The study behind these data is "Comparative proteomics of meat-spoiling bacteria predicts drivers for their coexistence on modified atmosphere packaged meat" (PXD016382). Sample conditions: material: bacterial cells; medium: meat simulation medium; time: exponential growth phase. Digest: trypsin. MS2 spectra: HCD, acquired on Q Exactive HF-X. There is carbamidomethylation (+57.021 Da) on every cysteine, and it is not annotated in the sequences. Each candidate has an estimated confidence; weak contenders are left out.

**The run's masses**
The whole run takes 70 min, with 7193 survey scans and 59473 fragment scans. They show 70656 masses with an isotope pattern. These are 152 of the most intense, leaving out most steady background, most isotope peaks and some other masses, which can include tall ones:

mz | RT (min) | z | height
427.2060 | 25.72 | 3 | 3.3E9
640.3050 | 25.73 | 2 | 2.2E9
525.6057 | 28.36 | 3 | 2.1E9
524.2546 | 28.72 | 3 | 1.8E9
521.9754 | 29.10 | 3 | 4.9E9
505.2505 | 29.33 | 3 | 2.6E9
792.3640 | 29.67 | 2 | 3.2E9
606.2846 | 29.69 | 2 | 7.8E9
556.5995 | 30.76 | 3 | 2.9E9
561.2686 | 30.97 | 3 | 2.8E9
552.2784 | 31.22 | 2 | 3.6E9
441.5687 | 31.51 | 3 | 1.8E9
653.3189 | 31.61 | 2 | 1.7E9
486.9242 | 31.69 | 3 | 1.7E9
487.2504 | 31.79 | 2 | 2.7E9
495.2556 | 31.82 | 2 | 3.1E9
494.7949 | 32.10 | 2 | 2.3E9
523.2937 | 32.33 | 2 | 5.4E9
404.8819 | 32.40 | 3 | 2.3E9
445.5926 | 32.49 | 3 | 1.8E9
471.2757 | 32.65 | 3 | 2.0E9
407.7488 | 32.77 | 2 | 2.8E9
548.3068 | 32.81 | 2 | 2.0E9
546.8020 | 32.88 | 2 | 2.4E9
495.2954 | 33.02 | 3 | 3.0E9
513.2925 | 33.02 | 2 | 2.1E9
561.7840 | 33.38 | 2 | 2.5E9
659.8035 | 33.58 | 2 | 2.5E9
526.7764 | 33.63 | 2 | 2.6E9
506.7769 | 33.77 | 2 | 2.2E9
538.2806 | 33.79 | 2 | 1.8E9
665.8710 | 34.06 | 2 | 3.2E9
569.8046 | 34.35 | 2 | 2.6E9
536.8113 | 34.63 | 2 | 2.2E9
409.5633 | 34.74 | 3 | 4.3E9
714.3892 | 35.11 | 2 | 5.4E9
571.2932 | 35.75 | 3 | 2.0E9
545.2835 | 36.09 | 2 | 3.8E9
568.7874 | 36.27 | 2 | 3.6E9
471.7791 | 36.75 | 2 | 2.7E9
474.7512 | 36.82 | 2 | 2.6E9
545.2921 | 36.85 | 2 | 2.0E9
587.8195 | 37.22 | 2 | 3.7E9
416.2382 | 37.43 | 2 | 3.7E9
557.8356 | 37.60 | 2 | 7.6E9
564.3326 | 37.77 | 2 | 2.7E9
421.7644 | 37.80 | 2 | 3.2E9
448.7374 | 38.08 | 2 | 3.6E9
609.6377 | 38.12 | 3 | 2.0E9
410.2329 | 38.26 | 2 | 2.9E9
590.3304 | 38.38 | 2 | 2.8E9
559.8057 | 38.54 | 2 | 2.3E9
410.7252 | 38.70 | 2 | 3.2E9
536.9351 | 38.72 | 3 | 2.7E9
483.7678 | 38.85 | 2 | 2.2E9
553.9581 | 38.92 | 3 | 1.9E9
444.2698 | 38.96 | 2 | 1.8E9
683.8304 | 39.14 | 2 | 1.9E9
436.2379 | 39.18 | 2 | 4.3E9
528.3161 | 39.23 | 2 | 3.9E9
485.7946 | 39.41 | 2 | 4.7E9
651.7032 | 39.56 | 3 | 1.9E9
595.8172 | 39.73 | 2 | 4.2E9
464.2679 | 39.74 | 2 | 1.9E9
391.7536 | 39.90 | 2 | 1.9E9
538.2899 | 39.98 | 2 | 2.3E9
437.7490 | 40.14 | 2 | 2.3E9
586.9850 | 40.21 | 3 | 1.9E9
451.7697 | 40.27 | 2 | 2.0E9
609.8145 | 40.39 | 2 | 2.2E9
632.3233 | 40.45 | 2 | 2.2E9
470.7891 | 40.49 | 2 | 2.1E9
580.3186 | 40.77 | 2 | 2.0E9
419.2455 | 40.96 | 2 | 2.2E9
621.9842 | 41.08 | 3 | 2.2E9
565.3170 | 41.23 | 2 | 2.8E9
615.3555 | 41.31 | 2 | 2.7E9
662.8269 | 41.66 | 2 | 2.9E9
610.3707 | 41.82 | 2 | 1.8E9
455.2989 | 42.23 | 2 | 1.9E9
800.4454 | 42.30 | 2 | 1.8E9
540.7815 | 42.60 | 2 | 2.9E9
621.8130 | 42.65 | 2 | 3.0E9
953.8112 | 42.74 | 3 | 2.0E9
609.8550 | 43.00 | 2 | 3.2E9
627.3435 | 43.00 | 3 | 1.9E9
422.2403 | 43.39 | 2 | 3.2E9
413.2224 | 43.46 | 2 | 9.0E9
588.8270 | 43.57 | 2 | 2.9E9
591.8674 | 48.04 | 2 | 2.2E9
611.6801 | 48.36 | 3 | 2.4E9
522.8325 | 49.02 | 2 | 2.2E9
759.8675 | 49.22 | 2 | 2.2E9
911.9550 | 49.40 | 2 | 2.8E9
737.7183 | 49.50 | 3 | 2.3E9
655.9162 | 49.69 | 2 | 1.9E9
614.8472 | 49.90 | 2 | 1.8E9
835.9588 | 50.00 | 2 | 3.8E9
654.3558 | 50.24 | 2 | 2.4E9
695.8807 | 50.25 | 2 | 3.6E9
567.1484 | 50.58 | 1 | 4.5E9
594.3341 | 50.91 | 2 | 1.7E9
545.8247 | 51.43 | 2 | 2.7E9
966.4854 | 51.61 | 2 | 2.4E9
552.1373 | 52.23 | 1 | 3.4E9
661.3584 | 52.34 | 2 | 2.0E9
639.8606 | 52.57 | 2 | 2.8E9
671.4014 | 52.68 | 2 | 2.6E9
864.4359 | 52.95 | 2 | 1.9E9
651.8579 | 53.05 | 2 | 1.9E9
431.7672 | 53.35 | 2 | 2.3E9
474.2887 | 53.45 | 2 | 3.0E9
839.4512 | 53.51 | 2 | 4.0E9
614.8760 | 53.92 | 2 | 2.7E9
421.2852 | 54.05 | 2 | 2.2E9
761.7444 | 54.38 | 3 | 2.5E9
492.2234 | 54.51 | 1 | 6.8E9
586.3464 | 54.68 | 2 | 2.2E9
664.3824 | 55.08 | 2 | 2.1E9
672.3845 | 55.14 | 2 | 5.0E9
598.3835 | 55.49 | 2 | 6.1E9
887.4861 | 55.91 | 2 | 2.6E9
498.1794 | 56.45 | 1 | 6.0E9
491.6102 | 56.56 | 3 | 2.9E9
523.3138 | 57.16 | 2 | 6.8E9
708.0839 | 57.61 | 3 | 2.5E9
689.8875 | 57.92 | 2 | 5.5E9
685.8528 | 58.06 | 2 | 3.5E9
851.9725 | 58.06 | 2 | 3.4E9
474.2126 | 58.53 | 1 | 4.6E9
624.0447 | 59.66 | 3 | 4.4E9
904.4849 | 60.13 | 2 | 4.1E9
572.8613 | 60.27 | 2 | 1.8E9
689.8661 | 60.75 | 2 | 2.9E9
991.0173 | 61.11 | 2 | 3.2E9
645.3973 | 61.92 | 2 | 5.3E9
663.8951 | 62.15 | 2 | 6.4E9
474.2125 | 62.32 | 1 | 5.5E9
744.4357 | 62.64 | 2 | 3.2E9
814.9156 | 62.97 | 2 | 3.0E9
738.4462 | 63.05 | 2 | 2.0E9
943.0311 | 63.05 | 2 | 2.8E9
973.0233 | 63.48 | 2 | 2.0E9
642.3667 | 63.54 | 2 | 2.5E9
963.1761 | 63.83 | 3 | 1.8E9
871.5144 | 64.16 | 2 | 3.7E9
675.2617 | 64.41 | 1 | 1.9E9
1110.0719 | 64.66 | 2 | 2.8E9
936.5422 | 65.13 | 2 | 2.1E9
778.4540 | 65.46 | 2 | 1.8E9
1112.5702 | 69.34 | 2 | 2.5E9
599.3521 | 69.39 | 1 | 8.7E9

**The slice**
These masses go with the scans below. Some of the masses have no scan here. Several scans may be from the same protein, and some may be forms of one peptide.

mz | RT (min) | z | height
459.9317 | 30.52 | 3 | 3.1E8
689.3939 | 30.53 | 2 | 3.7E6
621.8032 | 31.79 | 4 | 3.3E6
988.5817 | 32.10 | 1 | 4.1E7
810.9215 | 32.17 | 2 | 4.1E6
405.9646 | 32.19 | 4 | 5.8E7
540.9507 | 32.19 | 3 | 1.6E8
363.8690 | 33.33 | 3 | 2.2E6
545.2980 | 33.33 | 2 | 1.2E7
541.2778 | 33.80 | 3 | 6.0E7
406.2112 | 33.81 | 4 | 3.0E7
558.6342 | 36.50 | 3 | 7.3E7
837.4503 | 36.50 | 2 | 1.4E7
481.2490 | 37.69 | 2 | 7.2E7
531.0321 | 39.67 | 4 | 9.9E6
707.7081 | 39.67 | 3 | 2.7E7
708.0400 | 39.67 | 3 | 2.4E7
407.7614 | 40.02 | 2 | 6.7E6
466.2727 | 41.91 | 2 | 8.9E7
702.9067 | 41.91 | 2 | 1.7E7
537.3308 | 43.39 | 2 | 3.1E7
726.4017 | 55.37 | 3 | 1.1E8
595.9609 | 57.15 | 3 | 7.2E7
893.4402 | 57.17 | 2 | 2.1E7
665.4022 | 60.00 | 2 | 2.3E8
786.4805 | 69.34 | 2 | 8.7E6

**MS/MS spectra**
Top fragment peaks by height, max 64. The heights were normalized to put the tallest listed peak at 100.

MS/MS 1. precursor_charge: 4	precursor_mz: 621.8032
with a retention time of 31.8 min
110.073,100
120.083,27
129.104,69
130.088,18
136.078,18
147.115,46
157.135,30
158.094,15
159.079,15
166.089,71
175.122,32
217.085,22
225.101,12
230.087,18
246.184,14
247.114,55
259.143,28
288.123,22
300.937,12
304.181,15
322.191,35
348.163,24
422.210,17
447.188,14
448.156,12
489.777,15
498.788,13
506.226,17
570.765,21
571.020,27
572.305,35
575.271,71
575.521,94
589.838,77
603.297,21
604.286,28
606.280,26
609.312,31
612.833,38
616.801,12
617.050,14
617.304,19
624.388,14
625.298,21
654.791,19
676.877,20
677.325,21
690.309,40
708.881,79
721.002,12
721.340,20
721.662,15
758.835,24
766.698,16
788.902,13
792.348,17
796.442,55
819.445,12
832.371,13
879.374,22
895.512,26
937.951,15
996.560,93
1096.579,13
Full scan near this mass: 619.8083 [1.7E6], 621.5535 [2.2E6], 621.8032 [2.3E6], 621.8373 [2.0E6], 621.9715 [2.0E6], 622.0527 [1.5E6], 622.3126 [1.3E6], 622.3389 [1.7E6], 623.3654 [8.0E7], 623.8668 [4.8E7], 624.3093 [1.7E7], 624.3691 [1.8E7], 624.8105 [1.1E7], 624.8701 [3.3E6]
Proposed peptides:
* AIHSEAPIFHAN(deam)GEKSDASENEK picked at isotope +2 0.90
Protein: PTS fructose transporter subunit IIC (CKN69_07615, A0A7Z8CYA2)
What each peak is: Imm-H = 110.073, Imm-F = 120.083, y1-H2O = 129.104, y1-NH3 = 130.088, y1 = 147.115, a2 = 157.135, int. SEA = 288.123, b3-H2O = 304.181, b3 = 322.191, y14+++ = 506.226, y21++++ = 575.271, y21++++ isotope = 575.521, y5 = 606.280, b6 = 609.312, p-H2O++++ = 616.801, p-NH3++++ = 617.050, p-NH3++++ isotope = 617.304, y17+++ = 625.298, y12++ = 654.791, y6 = 677.325, y13++ = 690.309, y20+++ = 721.002, y20+++ isotope = 721.340, y14++ = 758.835, y21+++ = 766.698, y7 = 792.348, b8 = 819.445, y15++ = 832.371, y8 = 879.374

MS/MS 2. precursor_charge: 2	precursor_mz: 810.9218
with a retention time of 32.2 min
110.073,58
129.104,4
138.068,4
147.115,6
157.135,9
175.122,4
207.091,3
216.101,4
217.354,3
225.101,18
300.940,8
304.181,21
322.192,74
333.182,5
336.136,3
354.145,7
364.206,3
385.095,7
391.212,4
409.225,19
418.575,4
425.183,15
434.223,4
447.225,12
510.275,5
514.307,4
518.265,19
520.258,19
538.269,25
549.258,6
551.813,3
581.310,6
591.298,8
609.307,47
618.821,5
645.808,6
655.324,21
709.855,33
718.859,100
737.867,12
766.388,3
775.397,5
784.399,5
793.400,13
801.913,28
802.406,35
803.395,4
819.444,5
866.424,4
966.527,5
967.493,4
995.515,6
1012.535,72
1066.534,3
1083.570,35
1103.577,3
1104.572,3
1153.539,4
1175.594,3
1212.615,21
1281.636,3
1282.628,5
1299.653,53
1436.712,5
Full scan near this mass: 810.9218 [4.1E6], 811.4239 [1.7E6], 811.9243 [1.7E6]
Proposed peptides:
* AIHSEAPIFHANGEK 0.99
Protein: PTS fructose transporter subunit IIC (CKN69_07615, A0A7Z8CYA2)
What each peak is: Imm-H = 110.073, y1-H2O = 129.104, y1 = 147.115, a2 = 157.135, int. HS-H2O = 207.091, int. HS = 225.101, b3-H2O = 304.181, b3 = 322.192, y3 = 333.182, int. HSE-H2O = 336.136, int. HSE = 354.145, b4-H2O = 391.212, b4 = 409.225, int. HSEA = 425.183, y4 = 447.225, a5 = 510.275, y5 = 518.265, b5-H2O = 520.258, b5 = 538.269, a6 = 581.310, b6-H2O = 591.298, b6 = 609.307, y6 = 655.324, y13-H2O++ = 709.855, y13++ = 718.859, b14++ = 737.867, y14++ = 775.397, p-H2O++ = 801.913, p-NH3++ = 802.406, b8 = 819.444, y9-NH3 = 995.515, y9 = 1012.535, y10 = 1083.570, b10 = 1103.577, b10 isotope = 1104.572, y11 = 1212.615, y12-H2O = 1281.636, y12-NH3 = 1282.628, y12 = 1299.653, y13 = 1436.712

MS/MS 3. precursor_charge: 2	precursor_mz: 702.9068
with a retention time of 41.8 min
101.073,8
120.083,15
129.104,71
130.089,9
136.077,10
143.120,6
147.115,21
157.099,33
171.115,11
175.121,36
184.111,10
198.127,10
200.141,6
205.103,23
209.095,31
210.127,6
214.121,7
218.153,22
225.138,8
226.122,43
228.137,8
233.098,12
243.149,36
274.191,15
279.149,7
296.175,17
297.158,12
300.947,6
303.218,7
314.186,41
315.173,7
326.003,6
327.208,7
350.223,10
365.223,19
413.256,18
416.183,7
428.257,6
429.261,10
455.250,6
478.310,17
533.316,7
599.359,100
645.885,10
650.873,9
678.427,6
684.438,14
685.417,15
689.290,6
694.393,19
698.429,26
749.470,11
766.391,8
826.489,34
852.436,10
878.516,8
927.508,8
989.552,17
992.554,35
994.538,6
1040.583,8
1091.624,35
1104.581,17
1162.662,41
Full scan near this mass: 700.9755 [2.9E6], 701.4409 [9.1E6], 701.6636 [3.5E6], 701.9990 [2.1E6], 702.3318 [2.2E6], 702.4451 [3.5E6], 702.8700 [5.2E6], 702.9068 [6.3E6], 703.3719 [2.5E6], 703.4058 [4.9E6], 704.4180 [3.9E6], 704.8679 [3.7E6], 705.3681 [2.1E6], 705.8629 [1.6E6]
Proposed peptides:
* NKAVNEATVLFAK 0.99
Protein: PTS fructose transporter subunit IIC (CKN69_07615, A0A7Z8CYA2)
What each peak is: Imm-F = 120.083, y1-H2O = 129.104, y1-NH3 = 130.089, int. AV-CO = 143.120, y1 = 147.115, int. AV = 171.115, y2-H2O = 200.141, int. VN = 214.121, y2 = 218.153, b2-H2O = 225.138, b2-NH3 = 226.122, b2 = 243.149, b3-H2O = 296.175, b3-NH3 = 297.158, b3 = 314.186, y3 = 365.223, b4 = 413.256, int. NEAT = 416.183, b9-H2O++ = 455.250, y4 = 478.310, y12++ = 645.885, y6 = 678.427, p-NH3++ = 694.393, y7 = 749.470, y8 = 878.516, b9 = 927.508, y9 = 992.554, b10 = 1040.583, y10 = 1091.624, y11 = 1162.662

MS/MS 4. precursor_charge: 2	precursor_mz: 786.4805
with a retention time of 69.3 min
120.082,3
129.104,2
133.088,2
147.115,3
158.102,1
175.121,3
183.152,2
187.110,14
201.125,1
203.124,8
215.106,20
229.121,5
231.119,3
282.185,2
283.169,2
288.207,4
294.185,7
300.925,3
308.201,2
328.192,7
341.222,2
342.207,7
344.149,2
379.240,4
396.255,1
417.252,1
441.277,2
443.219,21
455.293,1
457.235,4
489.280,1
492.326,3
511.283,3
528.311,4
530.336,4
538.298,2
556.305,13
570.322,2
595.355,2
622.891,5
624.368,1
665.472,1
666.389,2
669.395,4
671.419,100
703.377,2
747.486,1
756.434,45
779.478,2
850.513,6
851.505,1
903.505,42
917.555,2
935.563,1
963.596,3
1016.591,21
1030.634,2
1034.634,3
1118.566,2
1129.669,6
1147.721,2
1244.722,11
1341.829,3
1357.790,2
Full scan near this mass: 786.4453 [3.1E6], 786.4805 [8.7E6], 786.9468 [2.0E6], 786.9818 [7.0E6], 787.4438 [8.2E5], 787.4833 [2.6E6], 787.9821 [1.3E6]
Proposed peptides:
* MVPPLAIALASTIFK 0.99
Protein: PTS fructose transporter subunit IIC (CKN69_07615, A0A7Z8CYA2)
What each peak is: Imm-F = 120.082, y1-H2O = 129.104, y1 = 147.115, a2 = 203.124, b2 = 231.119, int. PLA = 282.185, y2 = 294.185, int. PPL = 308.201, int. PPLA = 379.240, y8-NH3++ = 417.252, int. PPLAI = 492.326, y5 = 595.355, y12++ = 622.891, y6 = 666.389, y13++ = 671.419, y7 = 779.478, y8 = 850.513, y9 = 963.596, y10 = 1034.634, y11 = 1147.721, y13 = 1341.829

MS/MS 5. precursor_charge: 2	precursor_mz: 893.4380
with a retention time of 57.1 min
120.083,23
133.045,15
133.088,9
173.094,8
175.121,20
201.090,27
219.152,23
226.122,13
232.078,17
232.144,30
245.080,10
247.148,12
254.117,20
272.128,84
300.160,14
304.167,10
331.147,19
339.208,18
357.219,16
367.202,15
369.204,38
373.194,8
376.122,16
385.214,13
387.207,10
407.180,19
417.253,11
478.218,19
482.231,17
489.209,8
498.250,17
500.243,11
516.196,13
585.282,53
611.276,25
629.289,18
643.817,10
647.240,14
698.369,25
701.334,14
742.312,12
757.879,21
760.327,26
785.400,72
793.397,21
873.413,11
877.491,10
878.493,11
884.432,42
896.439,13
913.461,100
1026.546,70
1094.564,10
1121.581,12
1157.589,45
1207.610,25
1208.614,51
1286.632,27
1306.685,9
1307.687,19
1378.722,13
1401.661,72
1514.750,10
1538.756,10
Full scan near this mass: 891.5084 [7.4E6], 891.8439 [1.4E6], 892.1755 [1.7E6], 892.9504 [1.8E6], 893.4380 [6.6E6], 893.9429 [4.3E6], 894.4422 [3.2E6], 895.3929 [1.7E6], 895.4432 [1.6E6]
Proposed peptides:
* EAAIDEMIQSLSEHGR 0.99
Protein: PTS fructose transporter subunit IIC (CKN69_07615, A0A7Z8CYA2)
What each peak is: a2 = 173.094, y1 = 175.121, b2 = 201.090, y2 = 232.144, int. DE = 245.080, b3-H2O = 254.117, b3 = 272.128, int. AID = 300.160, a4 = 357.219, b4-H2O = 367.202, y3 = 369.204, int. MIQ = 373.194, int. DEM = 376.122, b4 = 385.214, b5-H2O = 482.231, int. IDEM = 489.209, y4 = 498.250, b5 = 500.243, y5 = 585.282, b6-H2O = 611.276, b6 = 629.289, y11++ = 643.817, y6 = 698.369, y12++ = 701.334, b7-H2O = 742.312, y13++ = 757.879, b7 = 760.327, y7 = 785.400, y14++ = 793.397, b8 = 873.413, p-H2O++ = 884.432, y8-NH3 = 896.439, y8 = 913.461, y9 = 1026.546, y10 = 1157.589, y11 = 1286.632, y12 = 1401.661, y13 = 1514.750

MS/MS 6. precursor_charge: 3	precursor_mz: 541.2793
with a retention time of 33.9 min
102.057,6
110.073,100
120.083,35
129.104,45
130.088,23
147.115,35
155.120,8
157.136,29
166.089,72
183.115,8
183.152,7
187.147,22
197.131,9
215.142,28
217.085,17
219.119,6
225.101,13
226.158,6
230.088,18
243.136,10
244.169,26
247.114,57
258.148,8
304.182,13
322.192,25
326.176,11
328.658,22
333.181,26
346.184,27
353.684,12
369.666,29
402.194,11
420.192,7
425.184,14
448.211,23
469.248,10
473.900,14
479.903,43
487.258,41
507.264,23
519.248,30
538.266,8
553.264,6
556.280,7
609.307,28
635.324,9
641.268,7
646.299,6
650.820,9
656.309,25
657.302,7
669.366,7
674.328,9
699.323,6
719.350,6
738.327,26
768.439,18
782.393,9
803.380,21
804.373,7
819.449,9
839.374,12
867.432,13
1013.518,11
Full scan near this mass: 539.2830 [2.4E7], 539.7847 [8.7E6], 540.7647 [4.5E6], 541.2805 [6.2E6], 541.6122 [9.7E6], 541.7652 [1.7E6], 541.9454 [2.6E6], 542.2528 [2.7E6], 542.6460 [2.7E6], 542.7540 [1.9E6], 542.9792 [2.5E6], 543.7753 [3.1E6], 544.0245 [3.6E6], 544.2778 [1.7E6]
Compared with scan 2, this peptide measures about 0.99 Da heavier. Shared peaks include scan 2's b3, b5, b6, b8, y1 and y3. Moved by the same mass, divided by the ion's charge: that scan's y4 to 448.211, y5 to 519.248, y6 to 656.309, y9 to 1013.518, y13++ to 719.350.
Proposed peptides:
* AIHSEAPIFHAN(deam)GEK 0.99
Protein: PTS fructose transporter subunit IIC (CKN69_07615, A0A7Z8CYA2)
What each peak is: Imm-E = 102.057, Imm-H = 110.073, Imm-F = 120.083, y1-H2O = 129.104, y1-NH3 = 130.088, y1 = 147.115, a2 = 157.136, int. SE = 217.085, int. HS = 225.101, y2-H2O = 258.148, b3-H2O = 304.182, b3 = 322.192, y6++ = 328.658, y3 = 333.181, b7++ = 353.684, y7++ = 402.194, int. HSEA = 425.184, y4 = 448.211, y13+++ = 479.903, y9++ = 507.264, y5 = 519.248, b5 = 538.266, b6 = 609.307, y12++ = 650.820, y6 = 656.309, y13++ = 719.350, y7 = 803.380, b8 = 819.449, y9 = 1013.518

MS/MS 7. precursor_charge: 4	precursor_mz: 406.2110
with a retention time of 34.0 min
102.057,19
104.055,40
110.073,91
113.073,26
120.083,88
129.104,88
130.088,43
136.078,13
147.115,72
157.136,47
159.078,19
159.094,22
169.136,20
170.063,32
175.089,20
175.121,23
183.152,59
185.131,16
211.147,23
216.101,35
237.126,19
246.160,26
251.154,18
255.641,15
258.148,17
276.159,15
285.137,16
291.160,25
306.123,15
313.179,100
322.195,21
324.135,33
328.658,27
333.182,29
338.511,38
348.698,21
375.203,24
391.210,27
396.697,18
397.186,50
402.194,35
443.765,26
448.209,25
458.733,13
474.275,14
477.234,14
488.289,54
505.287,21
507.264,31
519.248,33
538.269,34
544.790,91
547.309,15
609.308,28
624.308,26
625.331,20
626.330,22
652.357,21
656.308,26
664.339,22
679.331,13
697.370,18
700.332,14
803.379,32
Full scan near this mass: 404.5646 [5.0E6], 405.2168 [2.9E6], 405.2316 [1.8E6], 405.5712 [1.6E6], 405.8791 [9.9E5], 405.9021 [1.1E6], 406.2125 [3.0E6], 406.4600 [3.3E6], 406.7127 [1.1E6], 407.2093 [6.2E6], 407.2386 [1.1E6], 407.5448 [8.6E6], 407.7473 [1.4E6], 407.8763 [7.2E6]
The same neutral mass as scan 6, at another charge and at about the same time. Recurring here: that scan's y3, y4, y5, y6, y6++, y7, y7++ and y9++.
Proposed peptides:
* AIHSEAPIFHAN(deam)GEK 0.99
Protein: PTS fructose transporter subunit IIC (CKN69_07615, A0A7Z8CYA2)
What each peak is: Imm-E = 102.057, Imm-H = 110.073, Imm-F = 120.083, y1-H2O = 129.104, y1-NH3 = 130.088, y1 = 147.115, a2 = 157.136, b2 = 185.131, y2-H2O = 258.148, y2 = 276.159, b3 = 322.195, int. HAN(deam) = 324.135, y6++ = 328.658, y3 = 333.182, y9+++ = 338.511, b4-H2O = 391.210, y7++ = 402.194, y4 = 448.209, y8++ = 458.733, y9++ = 507.264, y5 = 519.248, b5 = 538.269, b6 = 609.308, y6 = 656.308, y7 = 803.379

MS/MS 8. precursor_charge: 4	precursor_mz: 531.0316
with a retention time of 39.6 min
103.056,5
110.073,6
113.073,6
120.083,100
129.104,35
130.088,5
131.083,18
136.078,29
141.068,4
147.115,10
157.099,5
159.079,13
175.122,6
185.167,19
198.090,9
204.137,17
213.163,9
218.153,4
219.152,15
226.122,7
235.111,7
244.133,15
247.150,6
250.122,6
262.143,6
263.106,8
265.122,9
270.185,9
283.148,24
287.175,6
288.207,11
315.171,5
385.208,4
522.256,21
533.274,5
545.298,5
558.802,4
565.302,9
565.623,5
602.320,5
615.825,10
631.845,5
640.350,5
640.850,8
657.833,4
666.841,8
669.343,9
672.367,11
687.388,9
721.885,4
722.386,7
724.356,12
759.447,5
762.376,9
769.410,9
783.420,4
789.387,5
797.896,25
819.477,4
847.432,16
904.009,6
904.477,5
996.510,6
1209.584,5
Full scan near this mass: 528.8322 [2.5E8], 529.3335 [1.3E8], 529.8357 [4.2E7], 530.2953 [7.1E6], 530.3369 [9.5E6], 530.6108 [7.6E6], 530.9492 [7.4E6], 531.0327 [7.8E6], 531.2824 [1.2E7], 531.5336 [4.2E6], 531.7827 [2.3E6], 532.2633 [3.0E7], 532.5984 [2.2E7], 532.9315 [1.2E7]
Proposed peptides:
* ASGVIVAADKNVEMNRFDGK 0.90
Protein: PTS fructose transporter subunit IIC (CKN69_07615, A0A7Z8CYA2)
What each peak is: Imm-F = 120.083, y1-H2O = 129.104, y1-NH3 = 130.088, a2 = 131.083, b2-H2O = 141.068, y1 = 147.115, b2 = 159.079, b3-H2O = 198.090, y2 = 204.137, int. SGV-H2O = 226.122, int. SGV = 244.133, int. GVI = 270.185, a4 = 287.175, b4 = 315.171, y11++ = 669.343, y13++ = 762.376, y14-NH3++ = 789.387, y14++ = 797.896, y15++ = 847.432, y10 = 1209.584

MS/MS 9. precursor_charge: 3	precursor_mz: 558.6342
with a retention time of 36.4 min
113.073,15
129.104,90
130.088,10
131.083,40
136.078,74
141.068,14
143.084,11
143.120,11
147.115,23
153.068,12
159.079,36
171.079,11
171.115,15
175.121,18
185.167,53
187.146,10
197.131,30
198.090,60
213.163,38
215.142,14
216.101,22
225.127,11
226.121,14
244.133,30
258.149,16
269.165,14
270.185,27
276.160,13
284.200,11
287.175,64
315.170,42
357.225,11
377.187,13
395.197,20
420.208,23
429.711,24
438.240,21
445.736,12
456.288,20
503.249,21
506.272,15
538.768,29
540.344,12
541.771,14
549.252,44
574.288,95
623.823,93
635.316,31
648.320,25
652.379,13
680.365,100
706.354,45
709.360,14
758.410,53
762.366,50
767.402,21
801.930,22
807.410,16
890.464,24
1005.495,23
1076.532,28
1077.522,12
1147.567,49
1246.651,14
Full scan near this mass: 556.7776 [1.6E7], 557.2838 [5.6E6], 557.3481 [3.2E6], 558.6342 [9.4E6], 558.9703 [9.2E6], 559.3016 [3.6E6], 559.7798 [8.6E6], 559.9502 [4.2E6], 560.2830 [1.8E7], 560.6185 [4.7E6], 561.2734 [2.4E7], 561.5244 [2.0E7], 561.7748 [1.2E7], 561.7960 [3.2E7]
Compared with scan 8, this peptide measures about 447.22 Da lighter. Shared peaks include scan 8's b2 and b4. Shifted by that mass, divided by the ion's charge: scan 8's y10 to 762.366 (y6 here), y11++ to 445.736 (y7++ here), y13++ to 538.768 (y9++ here), y14++ to 574.288 (y10++ here), y15++ to 623.823 (y11++ here).
Proposed peptides:
* ASGVIVAADKNVEMNR 0.99
Protein: PTS fructose transporter subunit IIC (CKN69_07615, A0A7Z8CYA2)
What each peak is: a2 = 131.083, b2-H2O = 141.068, int. AA = 143.084, int. VA-CO = 143.120, b2 = 159.079, int. VA = 171.115, y1 = 175.121, int. VI-CO = 185.167, b3-H2O = 198.090, int. VI = 213.163, b3 = 216.101, int. DK = 244.133, int. GVI = 270.185, int. IVA = 284.200, a4 = 287.175, b4 = 315.170, y3 = 420.208, y7++ = 445.736, y8++ = 503.249, y9++ = 538.768, y4 = 549.252, y10++ = 574.288, y11++ = 623.823, y5 = 648.320, y12++ = 680.365, y14++ = 758.410, y6 = 762.366, y15++ = 801.930, y7 = 890.464, y8 = 1005.495, y9 = 1076.532, y10 = 1147.567

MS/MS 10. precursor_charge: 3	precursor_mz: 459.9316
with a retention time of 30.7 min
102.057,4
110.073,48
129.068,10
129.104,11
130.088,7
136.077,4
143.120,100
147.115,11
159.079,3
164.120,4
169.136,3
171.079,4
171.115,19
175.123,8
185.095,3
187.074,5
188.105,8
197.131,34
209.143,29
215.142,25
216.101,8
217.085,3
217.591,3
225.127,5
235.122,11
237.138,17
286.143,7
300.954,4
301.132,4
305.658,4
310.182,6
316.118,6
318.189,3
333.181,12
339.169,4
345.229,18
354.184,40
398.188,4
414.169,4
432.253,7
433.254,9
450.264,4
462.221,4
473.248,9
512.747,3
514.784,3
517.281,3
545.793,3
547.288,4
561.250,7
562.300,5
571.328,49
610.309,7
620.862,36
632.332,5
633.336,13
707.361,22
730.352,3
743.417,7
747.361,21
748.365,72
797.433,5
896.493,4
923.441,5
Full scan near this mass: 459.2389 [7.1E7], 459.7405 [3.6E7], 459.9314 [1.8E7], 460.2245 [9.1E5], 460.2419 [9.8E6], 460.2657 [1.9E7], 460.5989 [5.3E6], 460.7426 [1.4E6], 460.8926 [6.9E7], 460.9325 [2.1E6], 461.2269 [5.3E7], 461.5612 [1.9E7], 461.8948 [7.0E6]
Proposed peptides:
* HVLERPVSDGIR 0.99
Protein: PTS fructose transporter subunit IIC (CKN69_07615, A0A7Z8CYA2)
What each peak is: Imm-E = 102.057, Imm-H = 110.073, y1 = 175.123, a2 = 209.143, b2 = 237.138, int. DGI = 286.143, b5++ = 318.189, y3 = 345.229, y8++ = 450.264, y9++ = 514.784, b9++ = 517.281, b10++ = 545.793, y5 = 547.288, y10++ = 571.328, y11++ = 620.862, y7 = 743.417
Apparently also in the isolation window: EINTTDPHYYK, charge 3, m/z 460.89; its peaks: y1 = 147.115, y2 = 310.182, y3 = 473.248, y4 = 610.309, y5 = 707.361, y7 = 923.441

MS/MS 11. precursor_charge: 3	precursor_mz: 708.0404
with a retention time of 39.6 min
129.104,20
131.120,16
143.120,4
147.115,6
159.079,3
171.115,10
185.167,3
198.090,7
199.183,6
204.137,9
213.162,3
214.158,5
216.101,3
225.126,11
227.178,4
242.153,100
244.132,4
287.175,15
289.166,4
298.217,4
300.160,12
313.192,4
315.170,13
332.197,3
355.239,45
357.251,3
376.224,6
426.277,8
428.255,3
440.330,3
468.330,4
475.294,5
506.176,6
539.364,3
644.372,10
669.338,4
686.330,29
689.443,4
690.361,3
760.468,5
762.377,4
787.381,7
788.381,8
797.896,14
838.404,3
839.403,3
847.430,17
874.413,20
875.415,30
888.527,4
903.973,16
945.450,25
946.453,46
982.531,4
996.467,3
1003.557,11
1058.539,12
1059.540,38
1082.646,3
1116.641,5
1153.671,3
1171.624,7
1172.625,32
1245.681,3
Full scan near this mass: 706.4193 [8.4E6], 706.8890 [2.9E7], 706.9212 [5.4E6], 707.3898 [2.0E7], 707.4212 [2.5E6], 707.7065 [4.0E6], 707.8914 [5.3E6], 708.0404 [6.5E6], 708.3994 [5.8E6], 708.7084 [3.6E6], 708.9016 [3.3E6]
Proposed peptides:
* ASGVIVAADKNVEMNRFDGK picked at isotope +1 0.90
Protein: PTS fructose transporter subunit IIC (CKN69_07615, A0A7Z8CYA2)
What each peak is: y1-H2O = 129.104, y1 = 147.115, b2 = 159.079, b3-H2O = 198.090, y2 = 204.137, b3 = 216.101, a4 = 287.175, b4 = 315.170, b5 = 428.255, y11++ = 669.338, y13++ = 762.377, y14++ = 797.896, y15++ = 847.430, y16++ = 903.973, y8 = 996.467

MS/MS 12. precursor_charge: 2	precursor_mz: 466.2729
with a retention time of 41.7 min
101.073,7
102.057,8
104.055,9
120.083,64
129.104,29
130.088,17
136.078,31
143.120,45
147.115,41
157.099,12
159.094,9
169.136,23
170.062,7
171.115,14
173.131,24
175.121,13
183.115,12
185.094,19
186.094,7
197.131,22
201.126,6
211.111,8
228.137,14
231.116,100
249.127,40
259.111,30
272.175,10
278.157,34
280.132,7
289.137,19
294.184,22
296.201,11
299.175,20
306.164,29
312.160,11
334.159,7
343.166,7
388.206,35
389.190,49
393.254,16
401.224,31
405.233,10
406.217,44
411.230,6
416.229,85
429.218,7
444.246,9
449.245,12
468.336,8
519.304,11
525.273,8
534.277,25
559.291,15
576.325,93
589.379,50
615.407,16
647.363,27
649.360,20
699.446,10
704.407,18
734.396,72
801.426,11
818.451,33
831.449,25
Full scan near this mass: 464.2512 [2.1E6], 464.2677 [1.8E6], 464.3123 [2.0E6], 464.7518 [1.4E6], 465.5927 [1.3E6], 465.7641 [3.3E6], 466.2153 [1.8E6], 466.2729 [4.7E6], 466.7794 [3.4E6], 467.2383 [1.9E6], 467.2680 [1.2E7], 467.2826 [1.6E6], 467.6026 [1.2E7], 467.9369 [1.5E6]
Proposed peptides:
* INDPVVFK 0.99
Protein: PTS fructose transporter subunit IIC (CKN69_07615, A0A7Z8CYA2)
What each peak is: Imm-F = 120.083, y1-H2O = 129.104, y1-NH3 = 130.088, y1 = 147.115, b2-NH3 = 211.111, b2 = 228.137, y2 = 294.184, b3 = 343.166, y3 = 393.254, y5 = 589.379, y6 = 704.407, y7-NH3 = 801.426, y7 = 818.451
Apparently also in the isolation window: VPSIEMVR, charge 2, m/z 465.76; its peaks: y1 = 175.121, b2 = 197.131, y3 = 405.233, y4 = 534.277, y5 = 647.363, y6 = 734.396, y7 = 831.449

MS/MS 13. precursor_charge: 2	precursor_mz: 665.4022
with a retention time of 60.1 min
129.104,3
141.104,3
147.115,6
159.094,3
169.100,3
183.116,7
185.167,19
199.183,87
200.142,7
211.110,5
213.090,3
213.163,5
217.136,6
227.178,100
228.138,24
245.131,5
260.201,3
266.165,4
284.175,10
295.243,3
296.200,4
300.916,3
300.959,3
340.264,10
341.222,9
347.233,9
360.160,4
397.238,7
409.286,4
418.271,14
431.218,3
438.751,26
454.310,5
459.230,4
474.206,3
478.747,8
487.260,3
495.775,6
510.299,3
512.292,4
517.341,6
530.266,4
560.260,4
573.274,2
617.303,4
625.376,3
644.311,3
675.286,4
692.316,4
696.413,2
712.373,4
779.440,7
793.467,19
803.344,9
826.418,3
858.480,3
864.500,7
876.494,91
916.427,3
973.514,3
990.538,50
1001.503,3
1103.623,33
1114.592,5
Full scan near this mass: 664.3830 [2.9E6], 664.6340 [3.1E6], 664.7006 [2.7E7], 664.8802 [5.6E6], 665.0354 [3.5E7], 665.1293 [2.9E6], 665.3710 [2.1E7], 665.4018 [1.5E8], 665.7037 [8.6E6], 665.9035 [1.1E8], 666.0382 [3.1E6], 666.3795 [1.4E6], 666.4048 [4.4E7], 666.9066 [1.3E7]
Proposed peptides:
* LLINPDFVASLK 0.99
Protein: PTS fructose transporter subunit IIC (CKN69_07615, A0A7Z8CYA2)
What each peak is: y1-H2O = 129.104, y1 = 147.115, a2 = 199.183, int. IN-CO = 200.142, int. PD = 213.090, b2 = 227.178, int. IN = 228.138, y2 = 260.201, b3 = 340.264, int. LIN = 341.222, y3 = 347.233, int. PDF = 360.160, y4 = 418.271, y8++ = 438.751, b4 = 454.310, int. PDFV = 459.230, int. NPDF = 474.206, y9-NH3++ = 487.260, y9++ = 495.775, y5 = 517.341, int. PDFVA = 530.266, int. PDFVAS = 617.303, y7 = 779.440, y8-H2O = 858.480, y8 = 876.494, y9-NH3 = 973.514, y9 = 990.538, y10 = 1103.623

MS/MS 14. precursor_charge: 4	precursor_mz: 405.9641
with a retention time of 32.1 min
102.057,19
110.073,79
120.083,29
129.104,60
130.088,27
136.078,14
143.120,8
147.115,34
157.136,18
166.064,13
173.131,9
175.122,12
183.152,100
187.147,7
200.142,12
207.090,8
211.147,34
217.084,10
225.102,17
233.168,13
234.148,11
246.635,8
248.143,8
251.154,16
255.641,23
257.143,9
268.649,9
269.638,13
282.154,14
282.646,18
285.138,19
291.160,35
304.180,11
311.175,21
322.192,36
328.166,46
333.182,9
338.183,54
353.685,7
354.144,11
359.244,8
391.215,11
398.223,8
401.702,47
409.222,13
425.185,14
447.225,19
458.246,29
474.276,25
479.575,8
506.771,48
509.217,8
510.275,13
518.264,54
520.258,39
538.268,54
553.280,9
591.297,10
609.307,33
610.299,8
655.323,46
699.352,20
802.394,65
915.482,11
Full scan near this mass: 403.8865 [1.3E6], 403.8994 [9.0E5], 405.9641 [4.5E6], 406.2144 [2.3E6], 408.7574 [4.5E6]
The same neutral mass as scan 2, in a different charge state and at about the same time. The peaks in common include that scan's b4, b5, b6, y1, y3, y4, y5 and y6.
Proposed peptides:
* AIHSEAPIFHANGEK 0.99
Protein: PTS fructose transporter subunit IIC (CKN69_07615, A0A7Z8CYA2)
What each peak is: Imm-E = 102.057, Imm-H = 110.073, Imm-F = 120.083, y1-H2O = 129.104, y1-NH3 = 130.088, y1 = 147.115, a2 = 157.136, int. PI-CO = 183.152, int. HS-H2O = 207.090, int. PI = 211.147, int. SE = 217.084, int. HS = 225.102, int. IH = 251.154, int. FH-CO = 257.143, b5++ = 269.638, int. FH = 285.138, b3-H2O = 304.180, b3 = 322.192, y6++ = 328.166, y3 = 333.182, y9+++ = 338.183, b7++ = 353.685, int. HSE = 354.144, b4-H2O = 391.215, int. IFH = 398.223, y7++ = 401.702, b4 = 409.222, int. HSEA = 425.185, y4 = 447.225, y8++ = 458.246, y13+++ = 479.575, y9++ = 506.771, a5 = 510.275, y5 = 518.264, b5-H2O = 520.258, b5 = 538.268, b6-H2O = 591.297, b6 = 609.307, y6 = 655.323, y7 = 802.394, y8 = 915.482

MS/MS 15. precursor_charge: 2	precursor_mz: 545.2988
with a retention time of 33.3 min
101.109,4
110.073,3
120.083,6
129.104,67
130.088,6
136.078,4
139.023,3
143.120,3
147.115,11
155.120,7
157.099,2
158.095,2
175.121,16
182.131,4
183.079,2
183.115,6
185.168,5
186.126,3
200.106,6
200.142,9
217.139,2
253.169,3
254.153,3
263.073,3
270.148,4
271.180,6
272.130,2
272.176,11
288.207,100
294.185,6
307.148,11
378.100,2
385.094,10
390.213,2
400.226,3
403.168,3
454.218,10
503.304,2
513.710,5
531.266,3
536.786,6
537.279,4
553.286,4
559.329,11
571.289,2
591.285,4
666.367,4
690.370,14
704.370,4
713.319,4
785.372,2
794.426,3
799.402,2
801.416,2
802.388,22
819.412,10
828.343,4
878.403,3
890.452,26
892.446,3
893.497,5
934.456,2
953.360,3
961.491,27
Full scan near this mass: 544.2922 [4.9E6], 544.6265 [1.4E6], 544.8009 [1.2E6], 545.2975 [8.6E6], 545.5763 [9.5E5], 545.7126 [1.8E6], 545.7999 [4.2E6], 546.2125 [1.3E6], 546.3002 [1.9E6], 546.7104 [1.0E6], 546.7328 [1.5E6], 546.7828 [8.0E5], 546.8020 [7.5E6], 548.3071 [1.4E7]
Proposed peptides:
* KAAEMGVDIR 0.99
Protein: PTS fructose transporter subunit IIC (CKN69_07615, A0A7Z8CYA2)
What each peak is: a1 = 101.109, int. GV-CO = 129.104, int. GV = 157.099, y1-NH3 = 158.095, y1 = 175.121, b2-H2O = 182.131, b2-NH3 = 183.115, b2 = 200.142, b3-H2O = 253.169, b3-NH3 = 254.153, b3 = 271.180, int. AAE = 272.130, y2 = 288.207, b4 = 400.226, int. AAEM = 403.168, b5 = 531.266, p-NH3++ = 536.786, y5 = 559.329, y6 = 690.370, b8 = 802.388, y7 = 819.412, y8 = 890.452, y9 = 961.491

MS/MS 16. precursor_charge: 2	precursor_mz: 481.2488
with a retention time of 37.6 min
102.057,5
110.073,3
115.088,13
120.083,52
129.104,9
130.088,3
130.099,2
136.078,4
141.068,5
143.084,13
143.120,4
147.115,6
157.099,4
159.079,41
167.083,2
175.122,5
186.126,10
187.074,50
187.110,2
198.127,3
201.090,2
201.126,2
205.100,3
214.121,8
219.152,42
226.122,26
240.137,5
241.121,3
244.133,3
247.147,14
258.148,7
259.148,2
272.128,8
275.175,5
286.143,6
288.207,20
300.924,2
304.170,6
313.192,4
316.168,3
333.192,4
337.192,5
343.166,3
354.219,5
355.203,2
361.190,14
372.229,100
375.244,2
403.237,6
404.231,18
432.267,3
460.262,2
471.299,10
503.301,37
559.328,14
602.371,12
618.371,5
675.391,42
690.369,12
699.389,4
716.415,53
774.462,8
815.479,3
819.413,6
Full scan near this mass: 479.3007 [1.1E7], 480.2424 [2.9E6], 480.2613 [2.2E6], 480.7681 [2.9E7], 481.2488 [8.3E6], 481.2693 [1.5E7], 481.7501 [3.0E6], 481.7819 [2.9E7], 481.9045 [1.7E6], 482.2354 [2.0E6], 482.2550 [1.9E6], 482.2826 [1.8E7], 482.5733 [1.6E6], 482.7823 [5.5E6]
Relative to scan 15, this peptide measures about 128.10 Da lighter. Shared peaks include scan 15's y1, y2, y5, y6 and y7. Moved by the same mass: that scan's b3 to 143.084 (b2 here), b4 to 272.128 (b3 here).
Proposed peptides:
* AAEMGVDIR 0.90
Protein: PTS fructose transporter subunit IIC (CKN69_07615, A0A7Z8CYA2)
What each peak is: Imm-E = 102.057, a2 = 115.088, b2 = 143.084, y1 = 175.122, a3 = 244.133, b3 = 272.128, y2 = 288.207, y3 = 403.237, y5 = 559.328, y6 = 690.369, y7 = 819.413
Apparently also in the isolation window: FVNVVATGR, charge 2, m/z 481.78; its peaks: b2 = 247.147, y3 = 333.192, b3 = 361.190, y4 = 404.231, b4 = 460.262, y5 = 503.301, y6 = 602.371, y7 = 716.415

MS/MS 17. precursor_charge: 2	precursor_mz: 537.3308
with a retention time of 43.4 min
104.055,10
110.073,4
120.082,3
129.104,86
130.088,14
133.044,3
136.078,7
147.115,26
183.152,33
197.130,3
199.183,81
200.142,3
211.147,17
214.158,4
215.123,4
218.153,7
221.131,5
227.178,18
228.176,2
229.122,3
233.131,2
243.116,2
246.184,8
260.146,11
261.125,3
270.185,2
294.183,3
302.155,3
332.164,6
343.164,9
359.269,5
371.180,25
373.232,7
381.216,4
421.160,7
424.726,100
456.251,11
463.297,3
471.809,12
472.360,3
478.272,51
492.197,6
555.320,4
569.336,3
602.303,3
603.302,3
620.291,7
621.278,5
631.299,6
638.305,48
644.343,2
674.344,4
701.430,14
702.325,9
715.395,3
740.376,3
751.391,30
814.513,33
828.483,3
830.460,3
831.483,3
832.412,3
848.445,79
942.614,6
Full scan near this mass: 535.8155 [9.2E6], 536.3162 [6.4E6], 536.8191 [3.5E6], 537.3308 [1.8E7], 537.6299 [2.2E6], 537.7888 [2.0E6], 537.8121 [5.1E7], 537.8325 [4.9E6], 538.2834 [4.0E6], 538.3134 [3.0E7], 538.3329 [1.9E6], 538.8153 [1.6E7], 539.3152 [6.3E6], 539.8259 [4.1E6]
Proposed peptides:
* MKINDLLVK 0.99
Protein: PTS fructose transporter subunit IIC (CKN69_07615, A0A7Z8CYA2)
What each peak is: Imm-M = 104.055, y1-H2O = 129.104, y1-NH3 = 130.088, y1 = 147.115, y2-H2O = 228.176, b2-NH3 = 243.116, y2 = 246.184, b2 = 260.146, y3 = 359.269, b3 = 373.232, y8-NH3++ = 463.297, y8++ = 471.809, y4 = 472.360, b5 = 602.303, y6 = 701.430, b6 = 715.395, y7 = 814.513, b7 = 828.483, y8 = 942.614
Apparently also in the isolation window: IIPLCPYAK, charge 2, m/z 537.81; its peaks: y2 = 218.153, b2 = 227.178, y3 = 381.216, y4 = 478.272, y5 = 638.305, y6 = 751.391, y7 = 848.445

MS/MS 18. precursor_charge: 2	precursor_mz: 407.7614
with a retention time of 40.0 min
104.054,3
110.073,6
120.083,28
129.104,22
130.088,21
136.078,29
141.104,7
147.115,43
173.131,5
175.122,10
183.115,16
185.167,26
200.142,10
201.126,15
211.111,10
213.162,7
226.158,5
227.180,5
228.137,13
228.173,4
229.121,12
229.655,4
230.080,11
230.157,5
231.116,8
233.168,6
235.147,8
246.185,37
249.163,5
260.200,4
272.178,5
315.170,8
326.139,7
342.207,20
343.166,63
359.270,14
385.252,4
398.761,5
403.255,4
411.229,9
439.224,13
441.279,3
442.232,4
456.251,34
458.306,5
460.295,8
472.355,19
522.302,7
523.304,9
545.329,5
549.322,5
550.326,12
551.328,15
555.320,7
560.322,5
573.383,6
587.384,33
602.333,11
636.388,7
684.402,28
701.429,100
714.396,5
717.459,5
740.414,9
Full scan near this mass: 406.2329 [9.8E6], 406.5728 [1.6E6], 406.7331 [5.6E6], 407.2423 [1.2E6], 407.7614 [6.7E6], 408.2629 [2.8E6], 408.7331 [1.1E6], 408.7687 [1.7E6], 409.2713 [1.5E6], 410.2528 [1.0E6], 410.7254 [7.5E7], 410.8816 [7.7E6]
Against scan 17, the neutral mass is about 259.14 Da lighter. Shared peaks include that scan's y1, y2, y3, y4 and y6. Shifted by that mass: that scan's b5 to 343.166 (b3 here), b6 to 456.251 (b4 here).
Proposed peptides:
* INDLLVK 0.99
Protein: PTS fructose transporter subunit IIC (CKN69_07615, A0A7Z8CYA2)
What each peak is: y1-H2O = 129.104, y1-NH3 = 130.088, y1 = 147.115, int. LV-CO = 185.167, a2 = 200.142, int. DL-CO = 201.126, b2-NH3 = 211.111, int. LV = 213.162, int. LL = 227.180, b2 = 228.137, y2-H2O = 228.173, int. DL = 229.121, int. ND = 230.080, y2 = 246.185, a3 = 315.170, b3-NH3 = 326.139, int. DLL = 342.207, b3 = 343.166, y3 = 359.270, b4-NH3 = 439.224, int. DLLV = 441.279, b4 = 456.251, y4 = 472.355, b5-H2O = 551.328, y5 = 587.384, y6-NH3 = 684.402, y6 = 701.429

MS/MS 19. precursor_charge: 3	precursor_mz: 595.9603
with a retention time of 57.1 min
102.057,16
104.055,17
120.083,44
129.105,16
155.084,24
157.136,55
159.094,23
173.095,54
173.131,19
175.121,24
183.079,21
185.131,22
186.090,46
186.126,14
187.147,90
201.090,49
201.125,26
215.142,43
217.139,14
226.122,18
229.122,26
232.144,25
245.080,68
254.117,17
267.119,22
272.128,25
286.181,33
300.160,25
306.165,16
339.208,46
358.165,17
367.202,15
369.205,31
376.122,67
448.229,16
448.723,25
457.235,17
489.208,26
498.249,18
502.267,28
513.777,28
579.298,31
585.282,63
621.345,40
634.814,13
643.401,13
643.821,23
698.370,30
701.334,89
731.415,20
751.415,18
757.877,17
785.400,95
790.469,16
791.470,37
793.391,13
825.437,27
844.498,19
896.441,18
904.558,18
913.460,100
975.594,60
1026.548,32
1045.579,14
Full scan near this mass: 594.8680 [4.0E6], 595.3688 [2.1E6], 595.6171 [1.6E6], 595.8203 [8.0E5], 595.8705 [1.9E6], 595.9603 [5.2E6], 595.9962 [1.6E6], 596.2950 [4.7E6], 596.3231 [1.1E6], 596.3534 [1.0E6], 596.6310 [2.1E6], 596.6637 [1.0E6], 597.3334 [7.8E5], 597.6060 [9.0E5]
Same neutral mass as scan 5, at another charge and at about the same time. The peaks in common include scan 5's y6, y7, y8, y9, y11++, y12++, y13++ and y14++.
Proposed peptides:
* EAAIDEMIQSLSEHGR 0.99
Protein: PTS fructose transporter subunit IIC (CKN69_07615, A0A7Z8CYA2)
What each peak is: a1 = 102.057, Imm-M = 104.055, int. AI-CO = 157.136, a2 = 173.095, int. SL-CO = 173.131, y1 = 175.121, b2-H2O = 183.079, int. AI = 185.131, b2 = 201.090, int. SL = 201.125, int. ID = 229.122, y2 = 232.144, int. DE = 245.080, b3-H2O = 254.117, b3 = 272.128, int. AID = 300.160, int. IDE = 358.165, b4-H2O = 367.202, y3 = 369.205, int. DEM = 376.122, y8-H2O++ = 448.229, y8-NH3++ = 448.723, y8++ = 457.235, int. IDEM = 489.208, y4 = 498.249, y9++ = 513.777, y10++ = 579.298, y5 = 585.282, y11-H2O++ = 634.814, y11++ = 643.821, y6 = 698.370, y12++ = 701.334, y13++ = 757.877, y7 = 785.400, y14++ = 793.391, y8-NH3 = 896.441, y8 = 913.460, y9 = 1026.548

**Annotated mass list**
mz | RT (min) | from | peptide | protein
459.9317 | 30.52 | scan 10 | HVLERPVSDGIR | PTS fructose transporter subunit IIC (A0A7Z8CYA2)
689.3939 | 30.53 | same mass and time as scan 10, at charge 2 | HVLERPVSDGIR | PTS fructose transporter subunit IIC (A0A7Z8CYA2)
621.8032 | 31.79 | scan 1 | AIHSEAPIFHAN(deam)GEKSDASENEK picked at isotope +2 | PTS fructose transporter subunit IIC (A0A7Z8CYA2)
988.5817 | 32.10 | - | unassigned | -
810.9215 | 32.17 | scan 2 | AIHSEAPIFHANGEK | PTS fructose transporter subunit IIC (A0A7Z8CYA2)
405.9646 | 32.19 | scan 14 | AIHSEAPIFHANGEK | PTS fructose transporter subunit IIC (A0A7Z8CYA2)
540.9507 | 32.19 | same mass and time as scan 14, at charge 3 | AIHSEAPIFHANGEK | PTS fructose transporter subunit IIC (A0A7Z8CYA2)
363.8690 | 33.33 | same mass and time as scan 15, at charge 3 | KAAEMGVDIR | PTS fructose transporter subunit IIC (A0A7Z8CYA2)
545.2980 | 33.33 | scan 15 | KAAEMGVDIR | PTS fructose transporter subunit IIC (A0A7Z8CYA2)
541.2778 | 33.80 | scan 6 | AIHSEAPIFHAN(deam)GEK | PTS fructose transporter subunit IIC (A0A7Z8CYA2)
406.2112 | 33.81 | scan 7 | AIHSEAPIFHAN(deam)GEK | PTS fructose transporter subunit IIC (A0A7Z8CYA2)
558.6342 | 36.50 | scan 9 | ASGVIVAADKNVEMNR | PTS fructose transporter subunit IIC (A0A7Z8CYA2)
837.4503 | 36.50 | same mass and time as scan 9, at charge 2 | ASGVIVAADKNVEMNR | PTS fructose transporter subunit IIC (A0A7Z8CYA2)
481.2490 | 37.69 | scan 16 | AAEMGVDIR | PTS fructose transporter subunit IIC (A0A7Z8CYA2)
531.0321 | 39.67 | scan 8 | ASGVIVAADKNVEMNRFDGK | PTS fructose transporter subunit IIC (A0A7Z8CYA2)
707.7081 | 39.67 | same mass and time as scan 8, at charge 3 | ASGVIVAADKNVEMNRFDGK | PTS fructose transporter subunit IIC (A0A7Z8CYA2)
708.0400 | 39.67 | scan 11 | ASGVIVAADKNVEMNRFDGK picked at isotope +1 | PTS fructose transporter subunit IIC (A0A7Z8CYA2)
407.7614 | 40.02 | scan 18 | INDLLVK | PTS fructose transporter subunit IIC (A0A7Z8CYA2)
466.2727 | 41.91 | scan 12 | INDPVVFK | PTS fructose transporter subunit IIC (A0A7Z8CYA2)
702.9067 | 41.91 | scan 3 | NKAVNEATVLFAK | PTS fructose transporter subunit IIC (A0A7Z8CYA2)
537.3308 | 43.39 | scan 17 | MKINDLLVK | PTS fructose transporter subunit IIC (A0A7Z8CYA2)
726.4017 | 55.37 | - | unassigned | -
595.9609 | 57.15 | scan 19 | EAAIDEMIQSLSEHGR | PTS fructose transporter subunit IIC (A0A7Z8CYA2)
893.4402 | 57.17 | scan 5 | EAAIDEMIQSLSEHGR | PTS fructose transporter subunit IIC (A0A7Z8CYA2)
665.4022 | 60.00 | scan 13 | LLINPDFVASLK | PTS fructose transporter subunit IIC (A0A7Z8CYA2)
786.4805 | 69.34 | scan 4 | MVPPLAIALASTIFK | PTS fructose transporter subunit IIC (A0A7Z8CYA2)

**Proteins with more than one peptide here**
- Scans 1, 2, 3, 4, 5, 6, 7, 8, 9, 10, 11, 12, 13, 14, 15, 16, 17, 18 and 19: 14 peptides of PTS fructose transporter subunit IIC (CKN69_07615, A0A7Z8CYA2). These scans cover residues 1-9, 22-45, 70-82, 123-134, 199-208, 229-260, 269-291 and 511-525 of its 628 residues.